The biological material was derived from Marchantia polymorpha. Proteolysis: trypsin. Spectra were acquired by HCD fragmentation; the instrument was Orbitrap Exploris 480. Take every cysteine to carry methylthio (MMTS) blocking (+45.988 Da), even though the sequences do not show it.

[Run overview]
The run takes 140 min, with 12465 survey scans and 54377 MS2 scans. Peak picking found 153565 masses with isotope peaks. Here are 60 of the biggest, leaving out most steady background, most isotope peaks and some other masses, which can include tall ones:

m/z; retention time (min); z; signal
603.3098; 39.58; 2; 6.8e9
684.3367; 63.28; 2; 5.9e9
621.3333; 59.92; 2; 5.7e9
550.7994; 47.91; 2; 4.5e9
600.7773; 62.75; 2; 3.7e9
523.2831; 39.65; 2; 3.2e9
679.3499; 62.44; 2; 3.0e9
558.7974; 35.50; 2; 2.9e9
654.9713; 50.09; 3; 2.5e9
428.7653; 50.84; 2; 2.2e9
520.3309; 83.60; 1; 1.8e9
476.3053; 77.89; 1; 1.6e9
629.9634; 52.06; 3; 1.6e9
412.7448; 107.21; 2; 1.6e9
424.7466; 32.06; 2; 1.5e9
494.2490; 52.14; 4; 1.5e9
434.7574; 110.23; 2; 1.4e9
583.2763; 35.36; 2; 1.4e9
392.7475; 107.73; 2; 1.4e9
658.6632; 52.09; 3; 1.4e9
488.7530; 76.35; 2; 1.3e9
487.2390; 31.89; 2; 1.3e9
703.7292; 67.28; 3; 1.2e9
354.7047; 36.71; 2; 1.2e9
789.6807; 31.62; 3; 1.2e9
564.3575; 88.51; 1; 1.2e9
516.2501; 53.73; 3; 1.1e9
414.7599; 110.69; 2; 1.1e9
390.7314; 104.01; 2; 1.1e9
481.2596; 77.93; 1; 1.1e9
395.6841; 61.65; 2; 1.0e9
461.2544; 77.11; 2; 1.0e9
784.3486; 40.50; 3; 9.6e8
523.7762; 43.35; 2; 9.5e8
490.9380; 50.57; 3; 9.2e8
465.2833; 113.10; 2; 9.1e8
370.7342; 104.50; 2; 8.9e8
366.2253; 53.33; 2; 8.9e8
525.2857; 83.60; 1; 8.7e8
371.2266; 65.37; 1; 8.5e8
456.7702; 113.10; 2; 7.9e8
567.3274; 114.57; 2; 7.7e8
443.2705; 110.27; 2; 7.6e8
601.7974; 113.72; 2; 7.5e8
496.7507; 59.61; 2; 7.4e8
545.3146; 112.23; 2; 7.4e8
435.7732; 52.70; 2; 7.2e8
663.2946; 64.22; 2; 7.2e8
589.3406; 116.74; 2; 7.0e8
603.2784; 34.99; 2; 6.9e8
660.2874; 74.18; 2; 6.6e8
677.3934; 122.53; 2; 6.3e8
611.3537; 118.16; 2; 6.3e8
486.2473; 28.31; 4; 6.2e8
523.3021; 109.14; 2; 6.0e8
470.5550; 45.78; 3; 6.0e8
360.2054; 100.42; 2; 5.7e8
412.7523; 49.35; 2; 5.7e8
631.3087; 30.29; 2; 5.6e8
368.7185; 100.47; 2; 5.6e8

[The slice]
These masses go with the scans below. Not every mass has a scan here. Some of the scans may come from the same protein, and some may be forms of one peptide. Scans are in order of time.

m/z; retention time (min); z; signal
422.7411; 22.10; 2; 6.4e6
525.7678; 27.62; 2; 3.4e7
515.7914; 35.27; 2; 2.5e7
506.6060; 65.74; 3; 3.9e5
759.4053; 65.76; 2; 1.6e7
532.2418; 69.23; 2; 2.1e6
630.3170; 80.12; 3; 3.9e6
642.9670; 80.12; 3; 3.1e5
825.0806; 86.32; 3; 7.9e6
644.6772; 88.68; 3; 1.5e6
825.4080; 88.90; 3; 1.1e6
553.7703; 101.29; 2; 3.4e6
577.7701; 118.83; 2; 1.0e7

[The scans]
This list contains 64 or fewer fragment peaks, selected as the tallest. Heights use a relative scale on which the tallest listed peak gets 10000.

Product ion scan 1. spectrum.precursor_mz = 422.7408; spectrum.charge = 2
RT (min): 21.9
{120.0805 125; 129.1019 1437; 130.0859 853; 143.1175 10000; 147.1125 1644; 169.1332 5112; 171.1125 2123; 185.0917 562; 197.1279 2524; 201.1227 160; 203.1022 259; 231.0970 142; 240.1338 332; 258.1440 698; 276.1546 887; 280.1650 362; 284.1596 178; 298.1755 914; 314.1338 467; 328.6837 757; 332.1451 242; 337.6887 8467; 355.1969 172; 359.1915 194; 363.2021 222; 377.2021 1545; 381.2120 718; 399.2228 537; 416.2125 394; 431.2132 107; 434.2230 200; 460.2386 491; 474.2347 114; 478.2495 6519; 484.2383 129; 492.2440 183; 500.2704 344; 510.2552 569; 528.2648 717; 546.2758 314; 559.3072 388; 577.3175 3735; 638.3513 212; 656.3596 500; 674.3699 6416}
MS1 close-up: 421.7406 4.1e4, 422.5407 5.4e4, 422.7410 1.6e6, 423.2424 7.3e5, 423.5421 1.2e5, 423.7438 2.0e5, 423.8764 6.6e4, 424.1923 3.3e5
Labelled peaks:
y1 +K 147.1125
y2 +E 276.1546
y3 +T 377.2021
y4 +T 478.2495
y5 +V 577.3175
y6 +P 674.3699
y6²⁺ 337.6887
b2 +AV 171.1125
y1-H2O 129.1019
y1-NH3 130.0859
y2-H2O 258.1440
y3-H2O 359.1915
y4-H2O 460.2386
y5-H2O 559.3072
y6-H2O 656.3596
y6-H2O²⁺ 328.6837
a2 143.1175
int. VP-CO 169.1332
int. TT-H2O 185.0917
int. VP 197.1279
int. VT 201.1227
int. TT 203.1022
int. TE 231.0970
int. PVT-H2O 280.1650
int. PVT 298.1755
int. TTE-H2O 314.1338
int. TTE 332.1451
int. PVTT 399.2228
int. VTTE 431.2132
int. PVTTE 528.2648
Ranking: {"AVPVTTEK": "99%"}
Source protein: Uncharacterized protein (AXG93_1823s1020, A0A176VWK6)

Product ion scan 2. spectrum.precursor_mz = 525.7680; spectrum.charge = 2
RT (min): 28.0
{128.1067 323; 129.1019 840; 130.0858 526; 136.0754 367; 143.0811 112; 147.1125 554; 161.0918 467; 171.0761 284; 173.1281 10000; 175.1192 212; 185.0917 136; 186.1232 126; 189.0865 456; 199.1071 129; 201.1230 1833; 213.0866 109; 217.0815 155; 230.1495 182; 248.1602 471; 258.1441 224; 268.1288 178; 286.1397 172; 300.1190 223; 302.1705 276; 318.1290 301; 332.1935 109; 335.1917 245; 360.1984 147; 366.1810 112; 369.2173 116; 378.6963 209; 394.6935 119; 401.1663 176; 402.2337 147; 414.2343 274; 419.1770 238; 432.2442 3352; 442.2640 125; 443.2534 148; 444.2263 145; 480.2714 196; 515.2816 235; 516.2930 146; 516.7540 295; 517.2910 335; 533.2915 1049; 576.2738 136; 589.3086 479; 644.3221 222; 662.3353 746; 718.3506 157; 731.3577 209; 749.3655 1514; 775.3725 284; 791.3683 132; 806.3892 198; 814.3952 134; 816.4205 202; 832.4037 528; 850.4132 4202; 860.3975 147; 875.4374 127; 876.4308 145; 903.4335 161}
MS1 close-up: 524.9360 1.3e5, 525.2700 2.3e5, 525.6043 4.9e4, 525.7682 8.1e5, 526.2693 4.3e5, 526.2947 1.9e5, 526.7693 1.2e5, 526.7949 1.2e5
Labelled peaks:
y1 +K 147.1125
y2 +T 248.1602
y3 +S 335.1917
y4 +P 432.2442
y5 +T 533.2915
y6 +E 662.3353
y7 +S 749.3655
y8 +T 850.4132
b2 +SI 201.1230
b3 +T 302.1705
y1-H2O 129.1019
y1-NH3 130.0858
y2-H2O 230.1495
y4-H2O 414.2343
y5-H2O 515.2816
y5-H2O²⁺ 258.1441
y6-H2O 644.3221
y7-H2O 731.3577
y7-H2O²⁺ 366.1810
y8-H2O 832.4037
a2 173.1281
int. TS-CO 161.0918
int. TS-H2O 171.0761
int. PS 185.0917
int. TS 189.0865
int. TP 199.1071
int. SE 217.0815
int. TPS-H2O 268.1288
int. TPS 286.1397
int. TSE-H2O 300.1190
int. TSE 318.1290
int. TSET 419.1770
Ranking: {"SITSETPSTK": "99%"}
Source protein: Uncharacterized protein (AXG93_1823s1020, A0A176VWK6)

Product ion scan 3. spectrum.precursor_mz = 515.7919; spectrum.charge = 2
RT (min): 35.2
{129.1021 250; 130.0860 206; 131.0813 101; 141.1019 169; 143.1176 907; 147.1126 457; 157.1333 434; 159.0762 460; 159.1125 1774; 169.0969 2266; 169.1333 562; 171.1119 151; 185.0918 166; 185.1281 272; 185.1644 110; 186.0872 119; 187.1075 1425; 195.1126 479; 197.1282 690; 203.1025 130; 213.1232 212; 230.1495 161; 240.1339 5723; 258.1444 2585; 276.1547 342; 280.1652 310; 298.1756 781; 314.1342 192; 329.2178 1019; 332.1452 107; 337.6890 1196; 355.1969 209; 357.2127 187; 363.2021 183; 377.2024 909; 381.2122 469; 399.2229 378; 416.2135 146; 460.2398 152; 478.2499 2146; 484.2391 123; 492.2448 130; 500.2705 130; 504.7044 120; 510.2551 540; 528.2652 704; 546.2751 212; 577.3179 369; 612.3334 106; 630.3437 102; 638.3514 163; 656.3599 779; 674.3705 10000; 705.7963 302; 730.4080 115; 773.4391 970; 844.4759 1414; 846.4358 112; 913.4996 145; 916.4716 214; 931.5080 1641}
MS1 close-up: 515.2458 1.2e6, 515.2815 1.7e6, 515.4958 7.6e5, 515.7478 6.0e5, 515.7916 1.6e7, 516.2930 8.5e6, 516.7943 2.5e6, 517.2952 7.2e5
Compared with scan 1, this peptide measures about 186.10 Da heavier. Recurring here: that scan's y1, y2, y3, y4, y5, y6 and y6²⁺. Shifted by that mass: that scan's b2 to 357.2127 (b4 here).
Labelled peaks:
y1 +K 147.1126
y2 +E 276.1547
y3 +T 377.2024
y4 +T 478.2499
y5 +V 577.3179
y6 +P 674.3705
y6²⁺ 337.6890
y7 +V 773.4391
y8 +A 844.4759
y9 +S 931.5080
b2 +VS 187.1075
b3 +A 258.1444
b4 +V 357.2127
y1-H2O 129.1021
y1-NH3 130.0860
y4-H2O 460.2398
y6-H2O 656.3599
y9-H2O 913.4996
b2-H2O 169.0969
b3-H2O 240.1339
a2 159.1125
a3 230.1495
a4 329.2178
int. SA-CO 131.0813
int. AV-CO 143.1176
int. SA 159.0762
int. VP-CO 169.1333
int. AV 171.1119
int. TT-H2O 185.0918
int. VP 197.1282
int. TT 203.1025
int. PVT-H2O 280.1652
int. PVT 298.1756
int. TTE-H2O 314.1342
int. TTE 332.1452
int. SAVP 355.1969
int. PVTT 399.2229
int. PVTTE 528.2652
Ranking: {"VSAVPVTTEK": "99%"}
Source protein: Uncharacterized protein (AXG93_1823s1020, A0A176VWK6)

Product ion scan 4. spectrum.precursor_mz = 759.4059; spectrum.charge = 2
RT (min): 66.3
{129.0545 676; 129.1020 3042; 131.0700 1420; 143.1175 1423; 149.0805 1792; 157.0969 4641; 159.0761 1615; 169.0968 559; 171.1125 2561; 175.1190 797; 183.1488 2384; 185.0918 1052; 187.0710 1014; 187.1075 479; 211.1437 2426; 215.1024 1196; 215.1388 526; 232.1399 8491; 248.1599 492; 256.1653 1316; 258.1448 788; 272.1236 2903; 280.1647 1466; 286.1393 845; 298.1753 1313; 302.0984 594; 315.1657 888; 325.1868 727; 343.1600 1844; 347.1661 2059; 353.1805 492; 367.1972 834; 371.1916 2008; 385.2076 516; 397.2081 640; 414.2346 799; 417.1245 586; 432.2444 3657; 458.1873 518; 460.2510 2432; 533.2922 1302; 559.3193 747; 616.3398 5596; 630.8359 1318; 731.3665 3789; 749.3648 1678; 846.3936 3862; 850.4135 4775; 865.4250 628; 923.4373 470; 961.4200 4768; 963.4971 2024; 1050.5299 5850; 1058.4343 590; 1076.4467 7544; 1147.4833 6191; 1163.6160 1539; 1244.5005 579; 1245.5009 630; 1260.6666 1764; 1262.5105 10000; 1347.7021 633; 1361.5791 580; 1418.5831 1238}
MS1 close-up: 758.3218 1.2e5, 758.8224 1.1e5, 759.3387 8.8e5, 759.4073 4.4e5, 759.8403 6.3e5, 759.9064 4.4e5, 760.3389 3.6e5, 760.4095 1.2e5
Relative to scan 2, this peptide measures about 467.28 Da heavier. The peaks in common include scan 2's y2, y4, y5, y7 and y8.
Labelled peaks:
y2 +TK 248.1599
y4 +PS 432.2444
y5 +T 533.2922
y7 +SE 749.3648
y8 +T 850.4135
y9 +I 963.4971
y10 +S 1050.5299
y11 +L 1163.6160
y12 +P 1260.6666
y12²⁺ 630.8359
y13 +S 1347.7021
b2 +VA 171.1125
b3 +S 258.1448
y1-H2O 129.1020
y4-H2O 414.2346
a2 143.1175
int. SPL-H2O 280.1647
int. TPS 286.1393
int. SPL 298.1753
int. SPLS 385.2076
Ranking: {"VASPLSITSETPSTK": "99%"}
Source protein: Uncharacterized protein (AXG93_1823s1020, A0A176VWK6)

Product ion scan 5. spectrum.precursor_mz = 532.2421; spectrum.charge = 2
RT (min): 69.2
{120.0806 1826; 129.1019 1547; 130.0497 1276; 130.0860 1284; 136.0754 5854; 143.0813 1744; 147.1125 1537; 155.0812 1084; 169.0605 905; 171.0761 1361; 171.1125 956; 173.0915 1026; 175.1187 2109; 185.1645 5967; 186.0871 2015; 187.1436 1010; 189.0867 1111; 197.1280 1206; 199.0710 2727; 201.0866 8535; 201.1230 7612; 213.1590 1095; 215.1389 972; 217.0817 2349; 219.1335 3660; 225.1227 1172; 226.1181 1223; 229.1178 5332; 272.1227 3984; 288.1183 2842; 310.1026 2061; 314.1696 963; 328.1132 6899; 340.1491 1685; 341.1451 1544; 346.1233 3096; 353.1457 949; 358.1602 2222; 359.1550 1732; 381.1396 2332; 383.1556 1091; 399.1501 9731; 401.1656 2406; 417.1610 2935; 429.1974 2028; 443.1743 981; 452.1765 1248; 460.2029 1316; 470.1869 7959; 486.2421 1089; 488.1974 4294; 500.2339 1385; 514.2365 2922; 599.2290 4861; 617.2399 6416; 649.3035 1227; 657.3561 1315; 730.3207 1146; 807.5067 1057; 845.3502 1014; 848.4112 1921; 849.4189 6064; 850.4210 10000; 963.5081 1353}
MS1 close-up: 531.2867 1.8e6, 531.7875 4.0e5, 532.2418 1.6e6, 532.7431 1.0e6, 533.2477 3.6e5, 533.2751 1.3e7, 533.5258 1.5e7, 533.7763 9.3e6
Labelled peaks:
y2 +IS 219.1335
b2 +ES 217.0817
b3 +E 346.1233
b4 +A 417.1610
b5 +A 488.1974
b6 +E 617.2399
b7 +I 730.3207
b8 +D 845.3502
y2-H2O 201.1230
b2-H2O 199.0710
b3-H2O 328.1132
b4-H2O 399.1501
b5-H2O 470.1869
b6-H2O 599.2290
a2 189.0867
a5 460.2029
int. EAA 272.1227
int. SEA 288.1183
int. AEI 314.1696
int. EID-H2O 340.1491
int. EID 358.1602
int. SEAA 359.1550
int. EAAE 401.1656
int. AEID 429.1974
Ranking: {"ESEAAEIDIS": "99%"}
Source protein: Uncharacterized protein (AXG93_1823s1020, A0A176VWK6)

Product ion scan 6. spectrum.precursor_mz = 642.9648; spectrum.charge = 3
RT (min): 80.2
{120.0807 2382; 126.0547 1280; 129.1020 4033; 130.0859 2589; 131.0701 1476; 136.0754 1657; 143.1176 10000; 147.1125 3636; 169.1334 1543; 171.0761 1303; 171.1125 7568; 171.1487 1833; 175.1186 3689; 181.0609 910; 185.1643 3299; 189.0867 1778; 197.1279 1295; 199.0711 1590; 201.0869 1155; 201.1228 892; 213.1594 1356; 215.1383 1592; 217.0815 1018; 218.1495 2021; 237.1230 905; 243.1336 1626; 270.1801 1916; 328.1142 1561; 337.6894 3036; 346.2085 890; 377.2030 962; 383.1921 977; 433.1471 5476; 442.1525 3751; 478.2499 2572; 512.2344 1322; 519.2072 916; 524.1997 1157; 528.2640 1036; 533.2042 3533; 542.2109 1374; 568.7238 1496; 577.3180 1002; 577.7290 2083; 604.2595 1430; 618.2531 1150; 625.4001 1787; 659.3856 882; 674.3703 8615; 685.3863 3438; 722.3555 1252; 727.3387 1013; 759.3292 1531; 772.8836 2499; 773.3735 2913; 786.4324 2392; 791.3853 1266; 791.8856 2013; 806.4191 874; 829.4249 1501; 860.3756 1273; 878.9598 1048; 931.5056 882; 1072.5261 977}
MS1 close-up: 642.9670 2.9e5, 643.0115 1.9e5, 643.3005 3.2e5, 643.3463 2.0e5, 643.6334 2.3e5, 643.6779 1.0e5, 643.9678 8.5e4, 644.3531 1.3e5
Labelled peaks:
y1 +K 147.1125
y3 +TE 377.2030
y4 +T 478.2499
y5 +V 577.3180
y6 +P 674.3703
y6²⁺ 337.6894
y9 +SAV 931.5056
y15²⁺ 791.3853
b2 +ES 217.0815
y1-H2O 129.1020
y1-NH3 130.0859
b2-H2O 199.0711
b3-H2O 328.1142
a2 189.0867
int. PVTTE 528.2640
y15²⁺ iso1 791.8856
Ranking: {"ESEAAEIDISAVPVTTEK, carrying a calcium ion in place of two protons (+37.947 Da) at an undetermined site": "40%"}
Source protein: Uncharacterized protein (AXG93_1823s1020, A0A176VWK6), if the peptide is right

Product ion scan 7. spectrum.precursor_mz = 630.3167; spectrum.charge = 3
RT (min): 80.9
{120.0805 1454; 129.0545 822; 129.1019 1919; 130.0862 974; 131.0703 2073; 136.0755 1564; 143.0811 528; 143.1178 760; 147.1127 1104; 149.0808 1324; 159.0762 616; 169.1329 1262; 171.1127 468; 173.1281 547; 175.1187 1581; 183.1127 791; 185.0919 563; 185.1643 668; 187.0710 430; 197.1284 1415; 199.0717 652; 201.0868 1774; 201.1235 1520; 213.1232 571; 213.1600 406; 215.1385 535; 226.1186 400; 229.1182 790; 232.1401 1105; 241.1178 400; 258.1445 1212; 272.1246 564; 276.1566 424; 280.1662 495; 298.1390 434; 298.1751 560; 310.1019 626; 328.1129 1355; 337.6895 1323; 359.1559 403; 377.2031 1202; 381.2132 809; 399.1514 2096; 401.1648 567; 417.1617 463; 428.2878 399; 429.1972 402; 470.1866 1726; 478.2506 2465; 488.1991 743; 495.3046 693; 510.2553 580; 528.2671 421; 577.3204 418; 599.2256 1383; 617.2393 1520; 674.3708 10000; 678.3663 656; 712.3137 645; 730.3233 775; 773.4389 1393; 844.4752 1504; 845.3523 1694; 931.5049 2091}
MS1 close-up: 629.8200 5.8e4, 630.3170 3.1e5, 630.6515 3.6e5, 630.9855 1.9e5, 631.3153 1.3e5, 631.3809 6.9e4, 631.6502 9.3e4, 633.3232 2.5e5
Relative to scan 5, the neutral mass is about 825.46 Da heavier. Shared peaks include scan 5's b4, b5, b6, b7 and b8.
Labelled peaks:
y1 +K 147.1127
y2 +E 276.1566
y3 +T 377.2031
y4 +T 478.2506
y5 +V 577.3204
y6 +P 674.3708
y6²⁺ 337.6895
y7 +V 773.4389
y8 +A 844.4752
y9 +S 931.5049
b4 417.1617
b5 +A 488.1991
b6 +E 617.2393
b7 +I 730.3233
b8 +D 845.3523
y1-H2O 129.1019
y1-NH3 130.0862
y2-H2O 258.1445
b2-H2O 199.0717
b3-H2O 328.1129
b4-H2O 399.1514
b5-H2O 470.1866
b6-H2O 599.2256
b7-H2O 712.3137
int. AA 143.0811
int. AV-CO 143.1178
int. SA 159.0762
int. VP-CO 169.1329
int. AV 171.1127
int. IS-CO 173.1281
int. IS-H2O 183.1127
int. VP 197.1284
int. EA 201.0868
int. IS 201.1235
int. ID 229.1182
int. EAA 272.1246
int. PVT-H2O 280.1662
int. PVT 298.1751
int. SEAA 359.1559
int. EAAE 401.1648
int. AEID 429.1972
int. PVTTE 528.2671
Ranking: {"ESEAAEIDISAVPVTTEK": "99%"}
Source protein: Uncharacterized protein (AXG93_1823s1020, A0A176VWK6)

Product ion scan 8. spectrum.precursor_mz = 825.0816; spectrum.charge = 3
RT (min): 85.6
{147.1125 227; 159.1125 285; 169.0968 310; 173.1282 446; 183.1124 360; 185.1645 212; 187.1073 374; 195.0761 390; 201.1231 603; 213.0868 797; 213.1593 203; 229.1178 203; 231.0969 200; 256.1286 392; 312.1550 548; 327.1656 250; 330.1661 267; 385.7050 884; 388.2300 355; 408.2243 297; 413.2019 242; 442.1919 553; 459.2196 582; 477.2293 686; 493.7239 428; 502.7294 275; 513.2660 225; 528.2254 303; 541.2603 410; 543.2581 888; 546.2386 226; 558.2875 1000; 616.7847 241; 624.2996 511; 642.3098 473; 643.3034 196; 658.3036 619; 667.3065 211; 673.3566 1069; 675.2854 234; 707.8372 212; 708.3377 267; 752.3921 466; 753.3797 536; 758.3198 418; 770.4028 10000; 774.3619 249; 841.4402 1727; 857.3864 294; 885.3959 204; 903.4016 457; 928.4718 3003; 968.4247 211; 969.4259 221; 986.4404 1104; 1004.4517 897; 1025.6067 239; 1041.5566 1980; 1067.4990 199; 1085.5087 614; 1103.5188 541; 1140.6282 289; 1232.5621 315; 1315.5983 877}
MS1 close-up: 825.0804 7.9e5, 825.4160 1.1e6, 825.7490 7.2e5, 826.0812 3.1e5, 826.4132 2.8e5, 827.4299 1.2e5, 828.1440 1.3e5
Labelled peaks:
y1 +K 147.1125
y4 +NSE 477.2293
y6 +PV 673.3566
y7 +P 770.4028
y7²⁺ 385.7050
y8 +A 841.4402
y9 +S 928.4718
y10 +I 1041.5566
y11 +V 1140.6282
b2 +VS 187.1073
b5 +SAN 459.2196
b6 +V 558.2875
b8 +DT 774.3619
b9 +E 903.4016
b10 +T 1004.4517
b11 +V 1103.5188
b12 +E 1232.5621
y7-H2O 752.3921
y7-NH3 753.3797
b2-H2O 169.0968
b3-H2O 256.1286
b4-H2O 327.1656
b5-NH3 442.1919
b6-NH3 541.2603
b9-H2O 885.3959
b10-H2O 986.4404
b11-H2O 1085.5087
b13-H2O 1315.5983
a2 159.1125
int. TV-CO 173.1282
int. TV-H2O 183.1124
int. VI-CO 185.1645
int. TV 201.1231
int. TE-H2O 213.0868
int. VI 213.1593
int. VE 229.1178
int. TE 231.0969
int. ETV-H2O 312.1550
int. ETV 330.1661
int. PPVN 408.2243
int. PPVNSE 624.2996
Ranking: {"VSSANVDTETVETVISAPPVNSEK": "99%"}
Source protein: Uncharacterized protein (AXG93_1823s1020, A0A176VWK6)

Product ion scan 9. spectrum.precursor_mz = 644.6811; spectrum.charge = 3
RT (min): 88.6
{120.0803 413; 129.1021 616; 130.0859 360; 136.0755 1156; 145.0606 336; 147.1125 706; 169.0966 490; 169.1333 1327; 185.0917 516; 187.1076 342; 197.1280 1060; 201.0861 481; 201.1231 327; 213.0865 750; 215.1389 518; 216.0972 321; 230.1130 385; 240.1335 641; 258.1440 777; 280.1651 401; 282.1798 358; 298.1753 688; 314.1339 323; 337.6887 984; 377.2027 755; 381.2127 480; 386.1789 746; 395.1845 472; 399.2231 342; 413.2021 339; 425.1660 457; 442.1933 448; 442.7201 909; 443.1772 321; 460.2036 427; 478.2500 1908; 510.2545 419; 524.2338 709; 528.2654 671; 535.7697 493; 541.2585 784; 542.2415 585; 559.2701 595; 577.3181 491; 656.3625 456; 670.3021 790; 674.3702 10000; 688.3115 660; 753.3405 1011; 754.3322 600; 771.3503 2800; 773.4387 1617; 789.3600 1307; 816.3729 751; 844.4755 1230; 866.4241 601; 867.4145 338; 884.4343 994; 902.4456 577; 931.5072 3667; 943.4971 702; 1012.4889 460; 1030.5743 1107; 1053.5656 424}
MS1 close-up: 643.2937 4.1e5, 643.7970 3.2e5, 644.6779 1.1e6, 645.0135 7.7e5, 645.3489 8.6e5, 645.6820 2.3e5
Compared with scan 3, the neutral mass is about 901.45 Da heavier. Recurring here: scan 3's y3, y4, y5, y6, y6²⁺, y7, y8 and y9.
Labelled peaks:
y1 +K 147.1125
y3 +TE 377.2027
y4 +T 478.2500
y5 +V 577.3181
y6 +P 674.3702
y6²⁺ 337.6887
y7 +V 773.4387
y8 +A 844.4755
y9 +S 931.5072
y10 +V 1030.5743
b2 +QT 230.1130
b4 +ET 460.2036
b5 +V 559.2701
b6 +E 688.3115
b7 +T 789.3600
b8 +L 902.4456
y1-H2O 129.1021
y1-NH3 130.0859
y2-H2O 258.1440
y6-H2O 656.3625
b2-NH3 213.0865
b4-H2O 442.1933
b4-NH3 443.1772
b5-H2O 541.2585
b5-NH3 542.2415
b6-H2O 670.3021
b7-H2O 771.3503
b8-H2O 884.4343
int. VS-H2O 169.0966
int. VP-CO 169.1333
int. VS 187.1076
int. VP 197.1280
int. TV 201.1231
int. TL 215.1389
int. PVT-H2O 280.1651
int. PVT 298.1753
int. PVTT 399.2231
int. PVTTE 528.2654
Ranking: {"QTETVETLVSAVPVTTEK": "90%"}
Source protein: Uncharacterized protein (AXG93_1823s1020, A0A176VWK6)

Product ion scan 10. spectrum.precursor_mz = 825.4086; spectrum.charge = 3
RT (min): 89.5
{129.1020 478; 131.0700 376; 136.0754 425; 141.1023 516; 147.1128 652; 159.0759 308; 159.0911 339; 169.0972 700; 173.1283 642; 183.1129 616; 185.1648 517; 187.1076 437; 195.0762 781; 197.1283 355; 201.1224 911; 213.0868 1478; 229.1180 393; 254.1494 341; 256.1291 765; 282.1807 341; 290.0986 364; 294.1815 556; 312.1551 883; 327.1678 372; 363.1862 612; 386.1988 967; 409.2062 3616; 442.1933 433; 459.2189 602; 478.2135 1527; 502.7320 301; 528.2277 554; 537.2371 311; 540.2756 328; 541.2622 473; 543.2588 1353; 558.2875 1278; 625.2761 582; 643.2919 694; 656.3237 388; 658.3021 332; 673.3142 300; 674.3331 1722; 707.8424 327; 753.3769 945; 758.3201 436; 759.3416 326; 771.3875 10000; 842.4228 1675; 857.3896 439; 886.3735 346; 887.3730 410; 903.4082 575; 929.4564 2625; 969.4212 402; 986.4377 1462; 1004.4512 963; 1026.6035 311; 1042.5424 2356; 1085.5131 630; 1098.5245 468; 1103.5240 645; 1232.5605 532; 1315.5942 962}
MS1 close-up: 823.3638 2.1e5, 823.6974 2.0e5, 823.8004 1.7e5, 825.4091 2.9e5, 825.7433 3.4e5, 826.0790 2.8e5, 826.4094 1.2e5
Against scan 8, the neutral mass is about 0.98 Da heavier. Recurring here: that scan's b2, b5, b6, b9, b10, b11, b12 and y1. Moved by the same mass, divided by the ion's charge: that scan's y4 to 478.2135, y6 to 674.3331, y7 to 771.3875, y7²⁺ to 386.1988, y8 to 842.4228.
Labelled peaks:
y1 +K 147.1128
y3 +SE 363.1862
y4 +N(+0.98) 478.2135
y6 +PV 674.3331
y7 +P 771.3875
y7²⁺ 386.1988
y8 +A 842.4228
y9 +S 929.4564
y10 +I 1042.5424
b2 +VS 187.1076
b5 +SAN 459.2189
b6 +V 558.2875
b7 +D 673.3142
b9 +TE 903.4082
b10 +T 1004.4512
b11 +V 1103.5240
b12 +E 1232.5605
y1-H2O 129.1020
y6-H2O 656.3237
y7-H2O 753.3769
b2-H2O 169.0972
b3-H2O 256.1291
b4-H2O 327.1678
b5-NH3 442.1933
b6-H2O 540.2756
b6-NH3 541.2622
b9-NH3 886.3735
b10-H2O 986.4377
b11-H2O 1085.5131
b13-H2O 1315.5942
int. SA 159.0759
int. TV-CO 173.1283
int. TV-H2O 183.1129
int. PV 197.1283
int. TV 201.1224
int. VE 229.1180
int. PPV 294.1815
int. PVN(+0.98) 312.1551
int. PPVN(+0.98) 409.2062
int. PVN(+0.98)SE 528.2277
Ranking: {"VSSANVDTETVETVISAPPVN(+0.98)SEK": "99%"}
Source protein: Uncharacterized protein (AXG93_1823s1020, A0A176VWK6)

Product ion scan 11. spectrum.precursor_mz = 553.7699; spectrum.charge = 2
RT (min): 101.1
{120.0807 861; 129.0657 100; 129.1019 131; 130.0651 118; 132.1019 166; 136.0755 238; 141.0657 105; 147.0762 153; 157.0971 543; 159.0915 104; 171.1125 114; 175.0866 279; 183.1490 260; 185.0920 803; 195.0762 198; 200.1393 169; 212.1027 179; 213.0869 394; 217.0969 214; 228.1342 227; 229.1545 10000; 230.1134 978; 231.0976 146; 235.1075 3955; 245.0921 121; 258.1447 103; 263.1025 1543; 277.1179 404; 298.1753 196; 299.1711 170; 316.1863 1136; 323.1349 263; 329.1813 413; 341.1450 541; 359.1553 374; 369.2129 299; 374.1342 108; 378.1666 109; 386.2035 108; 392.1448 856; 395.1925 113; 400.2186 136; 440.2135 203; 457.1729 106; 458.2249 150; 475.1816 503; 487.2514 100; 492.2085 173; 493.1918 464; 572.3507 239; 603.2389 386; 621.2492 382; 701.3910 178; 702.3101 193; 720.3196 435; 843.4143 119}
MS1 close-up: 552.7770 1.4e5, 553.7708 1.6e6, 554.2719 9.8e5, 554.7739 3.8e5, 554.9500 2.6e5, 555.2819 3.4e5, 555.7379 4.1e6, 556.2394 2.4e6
Labelled peaks:
y1 +L 132.1019
y2 +P 229.1545
y3 +S 316.1863
b2 +DF 263.1025
b3 +E 392.1448
b4 +T 493.1918
b5 +Q 621.2492
b6 +V 720.3196
y3-H2O 298.1753
y4-H2O 369.2129
b2-H2O 245.0921
b3-H2O 374.1342
b4-H2O 475.1816
b5-H2O 603.2389
b6-H2O 702.3101
a2 235.1075
int. SP-CO 157.0971
int. VA 171.1125
int. SP 185.0920
int. QV-CO 200.1393
int. TQ-H2O 212.1027
int. ET-H2O 213.0869
int. QV 228.1342
int. TQ 230.1134
int. ET 231.0976
int. VAS 258.1447
int. FE 277.1179
int. QVA 299.1711
int. TQV 329.1813
int. ETQ-H2O 341.1450
int. ETQ 359.1553
int. FET 378.1666
int. QVAS 386.2035
int. TQVA 400.2186
int. ETQV 458.2249
Imm-F 120.0807
Ranking: {"DFETQVASPL": "99%"}
Source protein: Uncharacterized protein (AXG93_1823s1020, A0A176VWK6)

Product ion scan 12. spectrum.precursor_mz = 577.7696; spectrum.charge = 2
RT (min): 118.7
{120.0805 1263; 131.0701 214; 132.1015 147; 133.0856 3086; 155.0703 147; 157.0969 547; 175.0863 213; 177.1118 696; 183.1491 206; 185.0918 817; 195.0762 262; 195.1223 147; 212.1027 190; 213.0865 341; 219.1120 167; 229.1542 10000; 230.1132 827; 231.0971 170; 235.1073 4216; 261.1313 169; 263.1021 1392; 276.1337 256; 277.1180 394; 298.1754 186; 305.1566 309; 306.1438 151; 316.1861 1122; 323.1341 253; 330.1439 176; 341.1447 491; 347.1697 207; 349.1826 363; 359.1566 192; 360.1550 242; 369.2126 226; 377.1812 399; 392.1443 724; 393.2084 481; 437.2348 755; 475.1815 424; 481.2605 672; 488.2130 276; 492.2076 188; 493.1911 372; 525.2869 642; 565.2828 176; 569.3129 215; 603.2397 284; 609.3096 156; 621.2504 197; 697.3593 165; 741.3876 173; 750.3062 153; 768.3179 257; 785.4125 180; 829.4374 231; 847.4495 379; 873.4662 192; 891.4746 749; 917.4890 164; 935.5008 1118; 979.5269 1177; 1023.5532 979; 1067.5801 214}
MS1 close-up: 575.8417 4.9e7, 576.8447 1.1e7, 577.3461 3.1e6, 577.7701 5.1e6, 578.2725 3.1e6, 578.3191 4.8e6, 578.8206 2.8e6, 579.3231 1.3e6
Labelled peaks:
y1 +L 132.1015
y2 +P 229.1542
y3 +S 316.1861
b2 +DF 263.1021
b3 +E 392.1443
b4 +T 493.1911
b5 +Q 621.2504
b6 +F 768.3179
y3-H2O 298.1754
y4-H2O 369.2126
b4-H2O 475.1815
b5-H2O 603.2397
b6-H2O 750.3062
a2 235.1073
int. SP-CO 157.0969
int. SP 185.0918
int. TQ-H2O 212.1027
int. ET-H2O 213.0865
int. FA 219.1120
int. TQ 230.1132
int. ET 231.0971
int. QF 276.1337
int. FE 277.1180
int. FAS 306.1438
int. ETQ-H2O 341.1447
int. QFA 347.1697
int. ETQ 359.1566
int. TQF 377.1812
Imm-F 120.0805
Ranking: {"DFETQFASPL": "99%"}
Source protein: Uncharacterized protein (AXG93_1823s1020, A0A176VWK6)

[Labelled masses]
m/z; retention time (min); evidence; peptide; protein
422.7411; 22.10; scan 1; AVPVTTEK; Uncharacterized protein (A0A176VWK6)
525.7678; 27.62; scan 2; SITSETPSTK; Uncharacterized protein (A0A176VWK6)
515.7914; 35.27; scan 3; VSAVPVTTEK; Uncharacterized protein (A0A176VWK6)
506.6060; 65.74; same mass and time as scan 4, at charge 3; VASPLSITSETPSTK; Uncharacterized protein (A0A176VWK6)
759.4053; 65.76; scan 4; VASPLSITSETPSTK; Uncharacterized protein (A0A176VWK6)
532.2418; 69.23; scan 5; ESEAAEIDIS; Uncharacterized protein (A0A176VWK6)
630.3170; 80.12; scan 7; ESEAAEIDISAVPVTTEK; Uncharacterized protein (A0A176VWK6)
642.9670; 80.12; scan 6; ESEAAEIDISAVPVTTEK, carrying a calcium ion in place of two protons (+37.947 Da) at an undetermined site (only a guess); Uncharacterized protein (A0A176VWK6), if the peptide is right
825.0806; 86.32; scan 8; VSSANVDTETVETVISAPPVNSEK; Uncharacterized protein (A0A176VWK6)
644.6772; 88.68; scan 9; QTETVETLVSAVPVTTEK; Uncharacterized protein (A0A176VWK6)
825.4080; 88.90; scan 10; VSSANVDTETVETVISAPPVN(+0.98)SEK; Uncharacterized protein (A0A176VWK6)
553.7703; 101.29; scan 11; DFETQVASPL; Uncharacterized protein (A0A176VWK6)
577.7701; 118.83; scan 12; DFETQFASPL; Uncharacterized protein (A0A176VWK6)

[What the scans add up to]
- Scans 1, 2, 3, 4, 5, 7, 8, 9, 10, 11 and 12: 10 peptides of Uncharacterized protein (AXG93_1823s1020, A0A176VWK6). These scans cover residues 1062-1085, 1113-1150 and 1270-1297 of its 1905 residues. Scan 6 may belong here too.